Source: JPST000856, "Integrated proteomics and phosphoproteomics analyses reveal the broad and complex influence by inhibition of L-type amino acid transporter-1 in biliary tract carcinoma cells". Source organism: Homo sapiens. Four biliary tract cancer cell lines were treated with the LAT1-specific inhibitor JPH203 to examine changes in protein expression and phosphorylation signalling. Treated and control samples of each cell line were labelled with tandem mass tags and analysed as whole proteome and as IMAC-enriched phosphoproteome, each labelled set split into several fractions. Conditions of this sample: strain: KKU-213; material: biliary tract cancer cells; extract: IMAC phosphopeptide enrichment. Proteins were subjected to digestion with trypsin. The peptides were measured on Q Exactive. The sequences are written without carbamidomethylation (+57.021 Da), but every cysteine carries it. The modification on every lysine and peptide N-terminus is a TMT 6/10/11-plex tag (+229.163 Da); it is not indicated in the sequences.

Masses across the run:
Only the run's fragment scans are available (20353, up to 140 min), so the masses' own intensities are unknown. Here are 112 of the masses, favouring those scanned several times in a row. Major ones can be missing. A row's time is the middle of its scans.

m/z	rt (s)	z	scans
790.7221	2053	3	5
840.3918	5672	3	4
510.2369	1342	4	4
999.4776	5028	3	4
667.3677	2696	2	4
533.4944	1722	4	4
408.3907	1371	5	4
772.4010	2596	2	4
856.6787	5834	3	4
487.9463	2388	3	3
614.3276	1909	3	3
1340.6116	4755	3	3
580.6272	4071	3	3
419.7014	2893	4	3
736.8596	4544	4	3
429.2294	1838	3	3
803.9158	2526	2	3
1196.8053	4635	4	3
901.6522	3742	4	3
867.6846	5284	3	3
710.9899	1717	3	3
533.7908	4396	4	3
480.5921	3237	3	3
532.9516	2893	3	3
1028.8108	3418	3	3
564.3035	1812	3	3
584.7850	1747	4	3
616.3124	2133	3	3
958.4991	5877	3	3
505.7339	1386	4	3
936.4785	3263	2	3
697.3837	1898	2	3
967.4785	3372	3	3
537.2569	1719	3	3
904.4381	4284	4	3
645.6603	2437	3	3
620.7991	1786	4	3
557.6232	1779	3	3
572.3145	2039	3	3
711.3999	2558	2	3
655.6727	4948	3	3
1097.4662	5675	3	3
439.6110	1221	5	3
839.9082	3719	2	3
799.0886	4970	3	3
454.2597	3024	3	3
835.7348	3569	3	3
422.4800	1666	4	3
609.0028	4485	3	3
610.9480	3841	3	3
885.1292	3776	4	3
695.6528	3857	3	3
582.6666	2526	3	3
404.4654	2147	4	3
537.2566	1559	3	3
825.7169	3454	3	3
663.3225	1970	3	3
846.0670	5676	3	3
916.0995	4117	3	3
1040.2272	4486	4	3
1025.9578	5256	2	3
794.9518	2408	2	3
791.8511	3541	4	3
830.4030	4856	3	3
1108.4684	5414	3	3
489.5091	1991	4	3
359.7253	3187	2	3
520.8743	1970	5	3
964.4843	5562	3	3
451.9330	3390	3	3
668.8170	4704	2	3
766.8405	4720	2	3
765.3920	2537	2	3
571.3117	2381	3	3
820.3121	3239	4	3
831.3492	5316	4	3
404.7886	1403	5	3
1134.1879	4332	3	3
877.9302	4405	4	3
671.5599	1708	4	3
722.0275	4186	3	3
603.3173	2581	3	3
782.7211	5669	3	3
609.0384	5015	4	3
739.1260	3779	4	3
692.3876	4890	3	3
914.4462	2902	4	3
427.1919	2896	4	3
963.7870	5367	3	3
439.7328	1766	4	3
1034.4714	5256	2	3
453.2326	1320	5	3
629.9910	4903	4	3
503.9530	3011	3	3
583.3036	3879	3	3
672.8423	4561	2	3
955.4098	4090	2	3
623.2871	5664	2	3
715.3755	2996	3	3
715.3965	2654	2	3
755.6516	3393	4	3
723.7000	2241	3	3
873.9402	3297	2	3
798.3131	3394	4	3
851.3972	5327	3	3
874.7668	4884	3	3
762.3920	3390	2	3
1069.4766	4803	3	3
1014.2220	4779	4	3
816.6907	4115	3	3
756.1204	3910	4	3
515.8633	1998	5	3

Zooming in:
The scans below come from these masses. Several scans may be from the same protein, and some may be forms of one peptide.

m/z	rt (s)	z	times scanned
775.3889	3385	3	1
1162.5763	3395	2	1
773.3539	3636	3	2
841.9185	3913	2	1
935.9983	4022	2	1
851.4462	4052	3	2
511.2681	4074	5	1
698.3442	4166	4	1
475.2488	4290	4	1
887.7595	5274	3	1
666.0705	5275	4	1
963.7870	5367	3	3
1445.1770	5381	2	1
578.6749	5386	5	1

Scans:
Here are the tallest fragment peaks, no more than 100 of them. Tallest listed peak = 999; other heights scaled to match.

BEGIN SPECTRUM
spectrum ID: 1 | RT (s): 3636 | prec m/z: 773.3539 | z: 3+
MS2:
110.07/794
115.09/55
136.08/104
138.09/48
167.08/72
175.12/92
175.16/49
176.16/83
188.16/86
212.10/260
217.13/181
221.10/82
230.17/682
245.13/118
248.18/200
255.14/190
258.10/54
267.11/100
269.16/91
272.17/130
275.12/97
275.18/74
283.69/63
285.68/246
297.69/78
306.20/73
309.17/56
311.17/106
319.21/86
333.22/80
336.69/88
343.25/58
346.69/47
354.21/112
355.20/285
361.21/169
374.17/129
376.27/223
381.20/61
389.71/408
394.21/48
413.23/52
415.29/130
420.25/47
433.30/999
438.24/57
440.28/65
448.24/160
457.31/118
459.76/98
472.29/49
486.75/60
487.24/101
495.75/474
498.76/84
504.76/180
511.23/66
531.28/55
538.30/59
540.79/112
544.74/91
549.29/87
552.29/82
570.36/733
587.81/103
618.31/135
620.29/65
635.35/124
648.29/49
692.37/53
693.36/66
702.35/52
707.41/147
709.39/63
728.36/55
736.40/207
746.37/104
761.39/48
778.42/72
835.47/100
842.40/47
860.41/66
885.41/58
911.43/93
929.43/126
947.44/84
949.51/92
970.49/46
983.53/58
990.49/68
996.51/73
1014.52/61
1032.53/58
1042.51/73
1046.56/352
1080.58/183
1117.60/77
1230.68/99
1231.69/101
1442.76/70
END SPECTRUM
Proposed sequence: MSTS(ph)QNS(ph)IPFEHHGK [good, 95%]
Protein: Isoform 2 of Casein kinase I isoform delta (CSNK1D, P48730-2)
Assignments: {"110.07": "imm(H)", "230.17": "whole tag", "285.68": "y3++", "333.22": "a1", "354.21": "y4++", "361.21": "b1", "374.17": "internal-PFE", "376.27": "y1", "415.29": "y2-H2O", "420.25": "a2", "433.30": "y2", "448.24": "b2", "511.23": "internal-PFEH", "531.28": "b3-H2O", "540.79": "y7++", "549.29": "b3", "570.36": "y3", "618.31": "b4-H3PO4", "648.29": "internal-PFEHH", "707.41": "y4", "746.37": "b5-H3PO4", "860.41": "b6-H3PO4", "983.53": "y6", "1080.58": "y7"}

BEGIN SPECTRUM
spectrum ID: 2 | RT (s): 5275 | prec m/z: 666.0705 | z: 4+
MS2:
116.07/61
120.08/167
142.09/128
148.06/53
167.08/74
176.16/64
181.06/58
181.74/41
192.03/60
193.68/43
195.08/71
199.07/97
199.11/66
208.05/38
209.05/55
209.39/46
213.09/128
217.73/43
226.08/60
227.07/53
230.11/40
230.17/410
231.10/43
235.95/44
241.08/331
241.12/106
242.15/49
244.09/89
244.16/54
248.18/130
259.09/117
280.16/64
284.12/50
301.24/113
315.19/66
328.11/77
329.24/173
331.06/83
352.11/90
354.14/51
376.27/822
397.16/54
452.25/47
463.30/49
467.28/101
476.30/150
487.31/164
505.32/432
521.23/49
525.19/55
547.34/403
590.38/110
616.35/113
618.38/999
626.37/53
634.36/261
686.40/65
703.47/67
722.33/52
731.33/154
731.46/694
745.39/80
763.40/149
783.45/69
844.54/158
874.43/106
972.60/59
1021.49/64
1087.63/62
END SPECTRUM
Proposed sequence: VFAALIQDQS(ph)EEEEEEEK [firm, 99%]
Protein: ATP-binding cassette sub-family F member 1 (ABCF1, Q8NE71)
Assignments: {"120.08": "imm(F)", "230.17": "whole tag", "231.10": "internal-EE-CO", "241.08": "internal-EE-H2O", "242.15": "internal-IQ", "244.09": "internal-QD", "244.16": "y2-H2O++", "259.09": "internal-EE", "301.24": "a1", "329.24": "b1", "376.27": "y1", "476.30": "b2", "487.31": "y2-H2O", "505.32": "y2", "547.34": "b3", "590.38": "a4", "616.35": "y3-H2O", "618.38": "b4", "634.36": "y3", "703.47": "a5", "731.46": "b5", "745.39": "y4-H2O", "763.40": "y4", "844.54": "b6", "874.43": "y5-H2O", "972.60": "b7", "1021.49": "y6", "1087.63": "b8"}

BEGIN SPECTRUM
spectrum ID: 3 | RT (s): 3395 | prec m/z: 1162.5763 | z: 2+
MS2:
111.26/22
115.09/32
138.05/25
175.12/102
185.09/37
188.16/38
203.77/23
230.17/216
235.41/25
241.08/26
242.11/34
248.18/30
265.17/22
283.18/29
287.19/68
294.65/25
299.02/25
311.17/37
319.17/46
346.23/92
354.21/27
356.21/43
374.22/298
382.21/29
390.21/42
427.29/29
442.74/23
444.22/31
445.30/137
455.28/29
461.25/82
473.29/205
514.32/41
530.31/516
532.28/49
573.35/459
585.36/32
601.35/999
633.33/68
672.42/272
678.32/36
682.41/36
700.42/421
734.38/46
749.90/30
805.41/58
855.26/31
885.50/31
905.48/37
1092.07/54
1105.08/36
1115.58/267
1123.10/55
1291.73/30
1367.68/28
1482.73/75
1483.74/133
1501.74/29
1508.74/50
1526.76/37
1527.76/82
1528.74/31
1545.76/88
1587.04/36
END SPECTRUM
Proposed sequence: GSVGAVPSGTS(ph)PGGVATTAAAGSR [fair, 65%]; else GSVGAVPS(ph)GTSPGGVATTAAAGSR [speculative, 20%]; else GSVGAVPSGT(ph)SPGGVATTAAAGSR [speculative, 10%]
Protein: NF-X1-type zinc finger protein NFXL1 (NFXL1, Q6ZNB6)
Assignments under the best match: {"175.12": "y1", "185.09": "internal-PS", "230.17": "whole tag", "242.11": "internal-PSG", "287.19": "b1", "311.17": "internal-PGGV", "319.17": "y3", "346.23": "a2", "356.21": "b2-H2O", "374.22": "b2", "382.21": "internal-PGGVA", "390.21": "y4", "444.22": "y5-NH3", "445.30": "a3", "455.28": "b3-H2O", "461.25": "y5", "473.29": "b3", "530.31": "b4", "532.28": "y6", "573.35": "a5", "601.35": "b5", "633.33": "y7", "672.42": "a6", "682.41": "b6-H2O", "700.42": "b6", "734.38": "y8", "805.41": "y9", "1115.58": "y13", "1526.76": "y18-H3PO4"}

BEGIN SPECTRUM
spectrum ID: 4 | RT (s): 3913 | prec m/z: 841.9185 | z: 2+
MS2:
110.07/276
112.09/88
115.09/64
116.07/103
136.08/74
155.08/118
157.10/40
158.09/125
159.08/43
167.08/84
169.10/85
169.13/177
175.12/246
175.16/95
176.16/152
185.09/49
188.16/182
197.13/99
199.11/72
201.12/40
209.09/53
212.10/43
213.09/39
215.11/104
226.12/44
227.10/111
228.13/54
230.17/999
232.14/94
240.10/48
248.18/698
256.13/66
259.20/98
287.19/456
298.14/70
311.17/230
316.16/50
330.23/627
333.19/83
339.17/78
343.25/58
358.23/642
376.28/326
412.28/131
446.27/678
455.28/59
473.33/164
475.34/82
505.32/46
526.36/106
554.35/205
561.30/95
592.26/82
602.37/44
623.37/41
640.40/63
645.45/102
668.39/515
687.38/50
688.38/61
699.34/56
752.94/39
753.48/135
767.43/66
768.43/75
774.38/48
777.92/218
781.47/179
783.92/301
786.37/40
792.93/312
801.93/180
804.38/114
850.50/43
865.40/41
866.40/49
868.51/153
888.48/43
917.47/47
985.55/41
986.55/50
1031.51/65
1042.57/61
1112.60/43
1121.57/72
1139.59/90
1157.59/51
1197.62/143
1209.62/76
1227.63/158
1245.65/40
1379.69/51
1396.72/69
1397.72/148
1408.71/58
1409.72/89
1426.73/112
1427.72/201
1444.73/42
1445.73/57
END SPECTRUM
Proposed sequence: GAPVNISSS(ph)DLTGR [fair, 70%]; else GAPVNISS(ph)SDLTGR [speculative, 25%]
Protein: Isoform 2 of Casein kinase I isoform delta (CSNK1D, P48730-2) (or a close relative)
Assignments under the best match: {"112.09": "imm(R-NH3)", "158.09": "y1-NH3", "175.12": "y1", "215.11": "y2-NH3", "230.17": "whole tag", "232.14": "y2", "259.20": "a1", "287.19": "b1", "311.17": "internal-PVN", "316.16": "y3-NH3", "330.23": "a2", "333.19": "y3", "358.23": "b2", "446.27": "y4", "455.28": "b3", "526.36": "a4", "554.35": "b4", "561.30": "y5", "640.40": "a5", "668.39": "b5", "753.48": "a6", "781.47": "b6", "792.93": "parent-H3PO4++", "804.38": "y8-H3PO4", "850.50": "b7-H2O", "868.51": "b7", "917.47": "y9-H3PO4", "1031.51": "y10-H3PO4", "1139.59": "b10-H3PO4", "1227.63": "y12-H3PO4"}

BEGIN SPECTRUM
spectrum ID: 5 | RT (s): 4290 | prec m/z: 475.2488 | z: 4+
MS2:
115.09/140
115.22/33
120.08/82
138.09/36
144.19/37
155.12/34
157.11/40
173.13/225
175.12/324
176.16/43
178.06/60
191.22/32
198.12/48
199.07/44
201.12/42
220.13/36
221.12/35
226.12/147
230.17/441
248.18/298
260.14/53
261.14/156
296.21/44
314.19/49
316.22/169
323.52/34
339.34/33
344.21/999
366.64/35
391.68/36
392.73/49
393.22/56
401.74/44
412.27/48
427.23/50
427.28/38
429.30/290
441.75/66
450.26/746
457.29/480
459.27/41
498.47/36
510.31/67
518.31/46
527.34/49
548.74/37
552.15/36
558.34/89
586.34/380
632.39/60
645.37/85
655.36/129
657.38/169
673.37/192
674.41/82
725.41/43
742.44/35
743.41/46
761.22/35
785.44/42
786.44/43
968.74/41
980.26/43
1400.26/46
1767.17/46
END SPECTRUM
Proposed sequence: NLESIDPQFT(ph)IRR [firm, 99%]
Protein: Leucine-rich repeat and calponin homology domain-containing protein 1 (LRCH1, Q9Y2L9)
Assignments: {"120.08": "imm(F)", "157.11": "y1-H2O", "173.13": "internal-SI-CO", "175.12": "y1", "198.12": "internal-PQ-CO", "201.12": "internal-SI", "226.12": "internal-PQ", "230.17": "whole tag", "314.19": "y2-NH3", "316.22": "a1", "344.21": "b1", "401.74": "y6-H3PO4++", "427.28": "y3-NH3", "429.30": "a2", "450.26": "y7-H3PO4++", "457.29": "b2", "527.34": "y4-H3PO4", "558.34": "a3", "586.34": "b3", "645.37": "a4", "655.36": "b4-H2O", "673.37": "b4", "674.41": "y5-H3PO4"}

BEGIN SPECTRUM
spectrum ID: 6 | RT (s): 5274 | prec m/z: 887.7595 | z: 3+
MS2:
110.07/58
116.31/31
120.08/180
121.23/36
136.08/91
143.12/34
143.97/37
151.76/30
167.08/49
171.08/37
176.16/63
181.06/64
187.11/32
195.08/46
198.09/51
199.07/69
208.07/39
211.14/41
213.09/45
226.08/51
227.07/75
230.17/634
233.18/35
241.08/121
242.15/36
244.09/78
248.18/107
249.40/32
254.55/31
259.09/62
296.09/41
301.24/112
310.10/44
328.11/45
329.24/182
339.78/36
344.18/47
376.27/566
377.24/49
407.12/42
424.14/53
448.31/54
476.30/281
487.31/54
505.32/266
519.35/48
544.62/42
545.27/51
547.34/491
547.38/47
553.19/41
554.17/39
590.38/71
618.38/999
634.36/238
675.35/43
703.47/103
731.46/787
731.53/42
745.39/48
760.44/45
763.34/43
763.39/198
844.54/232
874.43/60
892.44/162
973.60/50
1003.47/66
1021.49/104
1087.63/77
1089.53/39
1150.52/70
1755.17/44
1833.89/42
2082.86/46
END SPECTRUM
Same neutral mass as scan 2, in a different charge state and at about the same time. Recurring here: that scan's b5, b6, b8, y1, y2, y3, y4 and y6.
Proposed sequence: VFAALIQDQS(ph)EEEEEEEK [firm, 99%]
Protein: ATP-binding cassette sub-family F member 1 (ABCF1, Q8NE71)
Assignments: {"120.08": "imm(F)", "230.17": "whole tag", "241.08": "internal-EE-H2O", "242.15": "internal-IQ", "244.09": "internal-QD", "259.09": "internal-EE", "301.24": "a1", "329.24": "b1", "376.27": "y1", "448.31": "a2", "476.30": "b2", "487.31": "y2-H2O", "505.32": "y2", "519.35": "a3", "547.34": "b3", "590.38": "a4", "618.38": "b4", "634.36": "y3", "703.47": "a5", "731.46": "b5", "745.39": "y4-H2O", "763.39": "y4", "844.54": "b6", "874.43": "y5-H2O", "892.44": "y5", "1003.47": "y6-H2O", "1021.49": "y6", "1087.63": "b8", "1150.52": "y7"}

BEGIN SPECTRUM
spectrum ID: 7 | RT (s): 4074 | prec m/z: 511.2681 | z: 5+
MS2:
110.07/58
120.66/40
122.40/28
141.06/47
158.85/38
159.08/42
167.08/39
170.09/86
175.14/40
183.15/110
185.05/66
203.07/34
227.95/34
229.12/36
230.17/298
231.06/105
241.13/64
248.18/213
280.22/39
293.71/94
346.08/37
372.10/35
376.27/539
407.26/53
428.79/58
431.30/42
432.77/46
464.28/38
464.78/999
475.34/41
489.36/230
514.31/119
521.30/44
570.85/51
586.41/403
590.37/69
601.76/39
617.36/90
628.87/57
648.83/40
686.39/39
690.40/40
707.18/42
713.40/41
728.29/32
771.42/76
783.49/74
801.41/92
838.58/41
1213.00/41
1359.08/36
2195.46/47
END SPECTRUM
Proposed sequence: KPEDVLDDDDAGS(ph)APLK [firm, 99%]
Protein: Basigin (BSG, P35613)
Assignments: {"203.07": "internal-DD-CO", "229.12": "internal-LD", "230.17": "whole tag", "231.06": "internal-DD", "293.71": "y3++", "346.08": "internal-DDD", "376.27": "y1", "407.26": "b3++", "464.78": "b4++", "489.36": "y2", "514.31": "b5++", "570.85": "b6++", "586.41": "y3", "783.49": "y6-H3PO4"}

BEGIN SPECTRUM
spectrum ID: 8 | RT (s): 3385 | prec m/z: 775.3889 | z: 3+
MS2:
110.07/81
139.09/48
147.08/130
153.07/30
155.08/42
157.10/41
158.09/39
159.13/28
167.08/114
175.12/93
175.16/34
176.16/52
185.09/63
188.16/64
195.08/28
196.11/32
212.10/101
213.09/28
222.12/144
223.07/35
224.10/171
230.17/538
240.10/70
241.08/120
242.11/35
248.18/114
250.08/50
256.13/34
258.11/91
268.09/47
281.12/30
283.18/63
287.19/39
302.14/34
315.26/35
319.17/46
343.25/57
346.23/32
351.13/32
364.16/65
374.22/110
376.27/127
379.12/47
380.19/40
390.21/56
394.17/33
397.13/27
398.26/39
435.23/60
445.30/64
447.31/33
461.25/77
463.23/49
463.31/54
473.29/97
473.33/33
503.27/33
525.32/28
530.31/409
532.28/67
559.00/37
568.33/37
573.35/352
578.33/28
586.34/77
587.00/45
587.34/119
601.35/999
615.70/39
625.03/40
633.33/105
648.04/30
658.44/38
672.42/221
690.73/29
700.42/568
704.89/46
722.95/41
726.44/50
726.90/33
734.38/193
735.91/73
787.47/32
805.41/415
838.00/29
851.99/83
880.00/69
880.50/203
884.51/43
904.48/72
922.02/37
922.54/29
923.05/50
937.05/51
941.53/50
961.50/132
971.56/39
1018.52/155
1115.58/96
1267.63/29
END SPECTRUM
Proposed sequence: GSVGAVPSGTS(ph)PGGVATTAAAGSR [fair, 80%]; else GSVGAVPSGT(ph)SPGGVATTAAAGSR [speculative, 20%]
Protein: NF-X1-type zinc finger protein NFXL1 (NFXL1, Q6ZNB6)
Assignments under the best match: {"155.08": "internal-PG", "157.10": "internal-VG", "158.09": "y1-NH3", "167.08": "internal-PS-H2O", "175.12": "y1", "185.09": "internal-PS", "212.10": "internal-PGG", "222.12": "y5-H2O++", "224.10": "internal-PSG-H2O", "230.17": "whole tag", "242.11": "internal-PSG", "287.19": "b1", "302.14": "y3-NH3", "319.17": "y3", "346.23": "a2", "374.22": "b2", "390.21": "y4", "445.30": "a3", "461.25": "y5", "473.29": "b3", "530.31": "b4", "532.28": "y6", "573.35": "a5", "601.35": "b5", "633.33": "y7", "672.42": "a6", "700.42": "b6", "734.38": "y8", "805.41": "y9", "884.51": "b8", "904.48": "y10", "941.53": "b9", "961.50": "y11", "1018.52": "y12", "1115.58": "y13"}

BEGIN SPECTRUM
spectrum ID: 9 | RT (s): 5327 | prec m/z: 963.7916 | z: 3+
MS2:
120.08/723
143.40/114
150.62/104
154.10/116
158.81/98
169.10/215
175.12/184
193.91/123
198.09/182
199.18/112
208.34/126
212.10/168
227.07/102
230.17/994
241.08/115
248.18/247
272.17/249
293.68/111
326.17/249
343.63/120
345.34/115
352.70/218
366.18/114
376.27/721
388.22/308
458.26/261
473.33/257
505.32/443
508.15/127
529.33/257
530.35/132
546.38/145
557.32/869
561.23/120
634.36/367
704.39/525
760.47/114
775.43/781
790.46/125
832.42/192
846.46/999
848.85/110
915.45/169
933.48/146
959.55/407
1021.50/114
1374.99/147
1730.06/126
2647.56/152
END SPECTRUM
Compared with scan 6, this peptide measures about 228.10 Da heavier. The peaks in common include that scan's y1, y2 and y3. Moved by the same mass: scan 6's b1 to 557.32 (b4 here), b2 to 704.39 (b5 here), b3 to 775.43 (b6 here), b4 to 846.46 (b7 here), b5 to 959.55 (b8 here).
Proposed sequence: GGNVFAALIQDQS(ph)EEEEEEEK [good, 90%]
Protein: ATP-binding cassette sub-family F member 1 (ABCF1, Q8NE71)
Assignments: {"120.08": "imm(F)", "230.17": "whole tag", "376.27": "y1", "458.26": "b3", "505.32": "y2", "529.33": "a4", "557.32": "b4", "634.36": "y3", "704.39": "b5", "775.43": "b6", "846.46": "b7", "959.55": "b8"}

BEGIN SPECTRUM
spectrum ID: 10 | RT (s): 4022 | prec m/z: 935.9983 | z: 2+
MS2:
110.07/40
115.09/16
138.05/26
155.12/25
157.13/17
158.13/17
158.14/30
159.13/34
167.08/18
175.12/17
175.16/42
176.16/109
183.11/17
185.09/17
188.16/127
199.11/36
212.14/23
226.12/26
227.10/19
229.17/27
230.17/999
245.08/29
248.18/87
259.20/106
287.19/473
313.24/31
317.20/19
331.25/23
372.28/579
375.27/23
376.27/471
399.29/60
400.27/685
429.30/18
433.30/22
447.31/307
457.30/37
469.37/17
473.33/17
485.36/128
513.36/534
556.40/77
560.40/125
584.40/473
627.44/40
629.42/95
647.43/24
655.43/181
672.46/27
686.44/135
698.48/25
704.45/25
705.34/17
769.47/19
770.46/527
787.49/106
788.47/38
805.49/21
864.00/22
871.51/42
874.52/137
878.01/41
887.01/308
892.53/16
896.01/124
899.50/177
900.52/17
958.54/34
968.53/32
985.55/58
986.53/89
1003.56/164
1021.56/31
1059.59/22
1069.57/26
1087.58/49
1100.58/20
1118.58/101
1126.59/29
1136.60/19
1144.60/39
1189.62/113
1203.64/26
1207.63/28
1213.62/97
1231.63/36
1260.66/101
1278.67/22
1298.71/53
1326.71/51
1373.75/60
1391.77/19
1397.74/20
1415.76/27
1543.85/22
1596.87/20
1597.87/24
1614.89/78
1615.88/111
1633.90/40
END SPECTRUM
Proposed sequence: GILAADESTGS(ph)IAK [good, 95%]
Protein: Fructose-bisphosphate aldolase A (ALDOA, P04075)
Assignments: {"230.17": "whole tag", "245.08": "internal-DE", "259.20": "a1", "287.19": "b1", "372.28": "a2", "376.27": "y1", "400.27": "b2", "429.30": "y2-H2O", "447.31": "y2", "485.36": "a3", "513.36": "b3", "556.40": "a4", "560.40": "y3", "584.40": "b4", "627.44": "a5", "629.42": "y4-H3PO4", "655.43": "b5", "686.44": "y5-H3PO4", "770.46": "b6", "787.49": "y6-H3PO4", "871.51": "a7", "874.52": "y7-H3PO4", "887.01": "parent-H3PO4++", "899.50": "b7", "958.54": "a8", "968.53": "b8-H2O", "986.53": "b8", "1003.56": "y8-H3PO4", "1059.59": "a9", "1069.57": "b9-H2O", "1087.58": "b9", "1118.58": "y9-H3PO4", "1126.59": "b10-H2O", "1144.60": "b10", "1189.62": "y10-H3PO4", "1213.62": "b11-H3PO4", "1260.66": "y11-H3PO4", "1326.71": "b12-H3PO4", "1373.75": "y12-H3PO4", "1397.74": "b13-H3PO4"}

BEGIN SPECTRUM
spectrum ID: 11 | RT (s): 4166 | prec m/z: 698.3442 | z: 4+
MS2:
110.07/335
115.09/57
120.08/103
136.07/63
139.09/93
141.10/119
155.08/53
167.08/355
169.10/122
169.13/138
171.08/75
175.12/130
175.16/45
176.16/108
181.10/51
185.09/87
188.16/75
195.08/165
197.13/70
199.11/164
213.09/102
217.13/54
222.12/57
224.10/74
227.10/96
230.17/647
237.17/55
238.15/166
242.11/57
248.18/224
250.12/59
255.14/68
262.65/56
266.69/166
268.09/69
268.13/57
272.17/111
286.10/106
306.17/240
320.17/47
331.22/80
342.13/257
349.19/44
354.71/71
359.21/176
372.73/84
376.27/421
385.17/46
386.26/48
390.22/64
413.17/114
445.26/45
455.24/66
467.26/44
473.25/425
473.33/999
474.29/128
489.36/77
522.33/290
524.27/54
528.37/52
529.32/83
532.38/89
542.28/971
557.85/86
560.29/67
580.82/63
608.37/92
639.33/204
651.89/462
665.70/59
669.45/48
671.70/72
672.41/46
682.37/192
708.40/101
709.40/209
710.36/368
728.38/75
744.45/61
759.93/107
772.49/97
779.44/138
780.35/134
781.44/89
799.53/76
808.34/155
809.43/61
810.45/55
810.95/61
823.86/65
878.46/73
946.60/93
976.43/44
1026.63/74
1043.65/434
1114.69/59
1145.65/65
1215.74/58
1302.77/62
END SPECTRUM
Proposed sequence: ENS(ph)PAVS(ph)PTTN(deam)STAPFGLKPR [good, 90%]
Protein: Leucine-rich repeat and calponin homology domain-containing protein 1 (LRCH1, Q9Y2L9)
Assignments: {"120.08": "imm(F)", "175.12": "y1", "230.17": "whole tag", "255.14": "y2-NH3", "272.17": "y2", "331.22": "a1", "359.21": "b1", "445.26": "a2", "455.24": "b2-H2O", "473.25": "b2", "522.33": "y7++", "528.37": "internal-GLK", "542.28": "b3-H3PO4", "557.85": "y8++", "608.37": "y9++", "639.33": "b4-H3PO4", "651.89": "y10++", "709.40": "y11++", "710.36": "b5-H3PO4", "759.93": "y12++", "772.49": "internal-PFGLK", "780.35": "a5", "799.53": "y5", "808.34": "b5", "809.43": "b6-H3PO4", "810.45": "y13++", "810.95": "y13++ 13C", "946.60": "y6", "976.43": "b7-H3PO4", "1026.63": "y7-NH3", "1043.65": "y7", "1114.69": "y8", "1215.74": "y9", "1302.77": "y10"}

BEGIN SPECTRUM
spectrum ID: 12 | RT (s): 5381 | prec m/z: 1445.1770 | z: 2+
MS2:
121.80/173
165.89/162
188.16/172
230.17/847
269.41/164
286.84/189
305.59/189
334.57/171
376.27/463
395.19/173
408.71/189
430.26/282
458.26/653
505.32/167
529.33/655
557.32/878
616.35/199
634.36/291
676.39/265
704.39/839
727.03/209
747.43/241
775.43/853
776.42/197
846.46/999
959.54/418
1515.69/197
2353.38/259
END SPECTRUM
The same neutral mass as scan 9, in a different charge state. Shared peaks include scan 9's b4, b5, b6, b7, b8, y1, y2 and y3.
Proposed sequence: GGNVFAALIQDQS(ph)EEEEEEEK [good, 90%]
Protein: ATP-binding cassette sub-family F member 1 (ABCF1, Q8NE71)
Assignments: {"230.17": "whole tag", "376.27": "y1", "430.26": "a3", "458.26": "b3", "505.32": "y2", "529.33": "a4", "557.32": "b4", "616.35": "y3-H2O", "634.36": "y3", "676.39": "a5", "704.39": "b5", "747.43": "a6", "775.43": "b6", "846.46": "b7", "959.54": "b8"}

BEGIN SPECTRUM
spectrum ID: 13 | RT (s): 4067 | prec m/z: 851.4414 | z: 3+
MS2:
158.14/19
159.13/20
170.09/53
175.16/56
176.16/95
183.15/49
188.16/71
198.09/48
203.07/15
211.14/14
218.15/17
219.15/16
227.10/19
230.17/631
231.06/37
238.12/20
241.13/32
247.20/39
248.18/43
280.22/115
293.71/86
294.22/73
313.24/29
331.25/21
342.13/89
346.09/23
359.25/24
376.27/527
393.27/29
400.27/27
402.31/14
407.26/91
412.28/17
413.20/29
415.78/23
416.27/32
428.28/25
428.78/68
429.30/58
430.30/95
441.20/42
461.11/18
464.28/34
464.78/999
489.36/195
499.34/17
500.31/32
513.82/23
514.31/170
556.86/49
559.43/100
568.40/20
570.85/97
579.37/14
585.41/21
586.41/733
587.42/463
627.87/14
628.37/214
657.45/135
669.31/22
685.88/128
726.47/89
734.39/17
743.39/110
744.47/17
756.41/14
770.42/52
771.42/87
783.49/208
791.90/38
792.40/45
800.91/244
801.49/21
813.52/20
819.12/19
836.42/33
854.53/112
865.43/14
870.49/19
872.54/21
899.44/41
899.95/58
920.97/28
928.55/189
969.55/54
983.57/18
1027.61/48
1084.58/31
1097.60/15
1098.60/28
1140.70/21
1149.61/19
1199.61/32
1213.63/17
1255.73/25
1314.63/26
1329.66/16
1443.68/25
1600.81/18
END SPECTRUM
The same neutral mass as scan 7, at another charge and at about the same time. Recurring here: scan 7's b3++, b4++, b5++, b6++, y1, y2, y3 and y3++.
Proposed sequence: KPEDVLDDDDAGS(ph)APLK [firm, 99%]
Protein: Basigin (BSG, P35613)
Assignments: {"183.15": "internal-PL-CO", "203.07": "internal-DD-CO", "211.14": "internal-PL", "227.10": "internal-PE", "230.17": "whole tag", "231.06": "internal-DD", "293.71": "y3++", "294.22": "b1++", "342.13": "internal-PED", "346.09": "internal-DDD", "359.25": "y1-NH3", "376.27": "y1", "407.26": "b3++", "441.20": "internal-PEDV", "461.11": "internal-DDDD", "464.78": "b4++", "489.36": "y2", "514.31": "b5++", "559.43": "a1", "568.40": "y3-H2O", "570.85": "b6++", "586.41": "y3", "587.42": "b1", "628.37": "b7++", "657.45": "y4", "669.31": "internal-PEDVLD", "685.88": "b8++", "726.47": "y5-H3PO4", "734.39": "b9-H2O++", "743.39": "b9++", "783.49": "y6-H3PO4", "791.90": "b10-H2O++", "792.40": "b10-H2O++ 13C", "800.91": "b10++", "813.52": "b3", "836.42": "b11++", "854.53": "y7-H3PO4", "899.44": "b13-H3PO4++", "899.95": "b13-H3PO4++ 13C", "928.55": "b4", "969.55": "y8-H3PO4", "1027.61": "b5", "1084.58": "y9-H3PO4", "1140.70": "b6", "1199.61": "y10-H3PO4", "1255.73": "b7", "1314.63": "y11-H3PO4", "1600.81": "b10"}

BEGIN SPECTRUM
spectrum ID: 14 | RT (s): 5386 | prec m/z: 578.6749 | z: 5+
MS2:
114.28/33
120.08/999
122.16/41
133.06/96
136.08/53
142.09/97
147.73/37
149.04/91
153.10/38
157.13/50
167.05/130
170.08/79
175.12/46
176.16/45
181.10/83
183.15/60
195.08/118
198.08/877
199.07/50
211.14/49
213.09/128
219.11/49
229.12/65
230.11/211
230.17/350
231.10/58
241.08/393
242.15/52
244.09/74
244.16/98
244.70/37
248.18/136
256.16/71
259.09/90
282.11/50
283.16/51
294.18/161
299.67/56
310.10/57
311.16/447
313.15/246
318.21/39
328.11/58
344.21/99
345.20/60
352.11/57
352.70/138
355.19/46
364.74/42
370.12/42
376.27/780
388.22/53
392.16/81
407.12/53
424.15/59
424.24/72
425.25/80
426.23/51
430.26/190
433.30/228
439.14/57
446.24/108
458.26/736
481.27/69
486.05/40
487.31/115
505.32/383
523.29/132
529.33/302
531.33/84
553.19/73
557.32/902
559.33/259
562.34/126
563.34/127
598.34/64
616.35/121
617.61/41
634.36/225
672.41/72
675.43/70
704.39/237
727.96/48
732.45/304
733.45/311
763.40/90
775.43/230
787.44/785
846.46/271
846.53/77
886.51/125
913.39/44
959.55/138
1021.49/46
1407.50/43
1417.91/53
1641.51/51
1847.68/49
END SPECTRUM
Same neutral mass as scan 12, in a different charge state and at about the same time. Shared peaks include scan 12's b4, b5, b6, b7, b8, y1, y2 and y3.
Proposed sequence: GGNVFAALIQDQS(ph)EEEEEEEK [firm, 99%]
Protein: ATP-binding cassette sub-family F member 1 (ABCF1, Q8NE71)
Assignments: {"120.08": "imm(F)", "230.17": "whole tag", "244.16": "y2-H2O++", "256.16": "internal-AAL", "344.21": "b2", "376.27": "y1", "430.26": "a3", "458.26": "b3", "487.31": "y2-H2O", "505.32": "y2", "529.33": "a4", "557.32": "b4", "616.35": "y3-H2O", "634.36": "y3", "704.39": "b5", "763.40": "y4", "775.43": "b6", "846.46": "b7", "959.55": "b8", "1021.49": "y6"}

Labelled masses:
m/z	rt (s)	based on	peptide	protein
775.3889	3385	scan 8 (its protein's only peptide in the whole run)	GSVGAVPSGTS(ph)PGGVATTAAAGSR (site uncertain)	NFXL1 (rests on one peptide)
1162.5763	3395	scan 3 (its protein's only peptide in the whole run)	GSVGAVPSGTS(ph)PGGVATTAAAGSR (site uncertain)	NFXL1 (rests on one peptide)
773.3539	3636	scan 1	MSTS(ph)QNS(ph)IPFEHHGK	CSNK1D
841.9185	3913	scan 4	GAPVNISSS(ph)DLTGR (site uncertain)	CSNK1D (or a close relative)
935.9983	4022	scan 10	GILAADESTGS(ph)IAK	ALDOA
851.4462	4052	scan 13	KPEDVLDDDDAGS(ph)APLK	BSG
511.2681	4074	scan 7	KPEDVLDDDDAGS(ph)APLK	BSG
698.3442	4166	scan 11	ENS(ph)PAVS(ph)PTTN(deam)STAPFGLKPR	LRCH1
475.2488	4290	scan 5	NLESIDPQFT(ph)IRR	LRCH1
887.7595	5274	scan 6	VFAALIQDQS(ph)EEEEEEEK	ABCF1
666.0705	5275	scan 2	VFAALIQDQS(ph)EEEEEEEK	ABCF1
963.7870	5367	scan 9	GGNVFAALIQDQS(ph)EEEEEEEK	ABCF1
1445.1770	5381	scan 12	GGNVFAALIQDQS(ph)EEEEEEEK	ABCF1
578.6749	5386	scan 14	GGNVFAALIQDQS(ph)EEEEEEEK	ABCF1

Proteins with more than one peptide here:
- Scans 1 and 4: 2 peptides of Isoform 2 of Casein kinase I isoform delta (CSNK1D, P48730-2). These scans cover residues 376-389 and 395-409 of its 409 residues. 1 of the peptides could also come from a close relative.
- Scans 2, 6, 9, 12 and 14: 2 peptides of ATP-binding cassette sub-family F member 1 (ABCF1, Q8NE71). These scans cover residues 128-148 of its 845 residues.
- Scans 5 and 11: 2 peptides of Leucine-rich repeat and calponin homology domain-containing protein 1 (LRCH1, Q9Y2L9). These scans cover residues 530-550 and 559-571 of its 728 residues.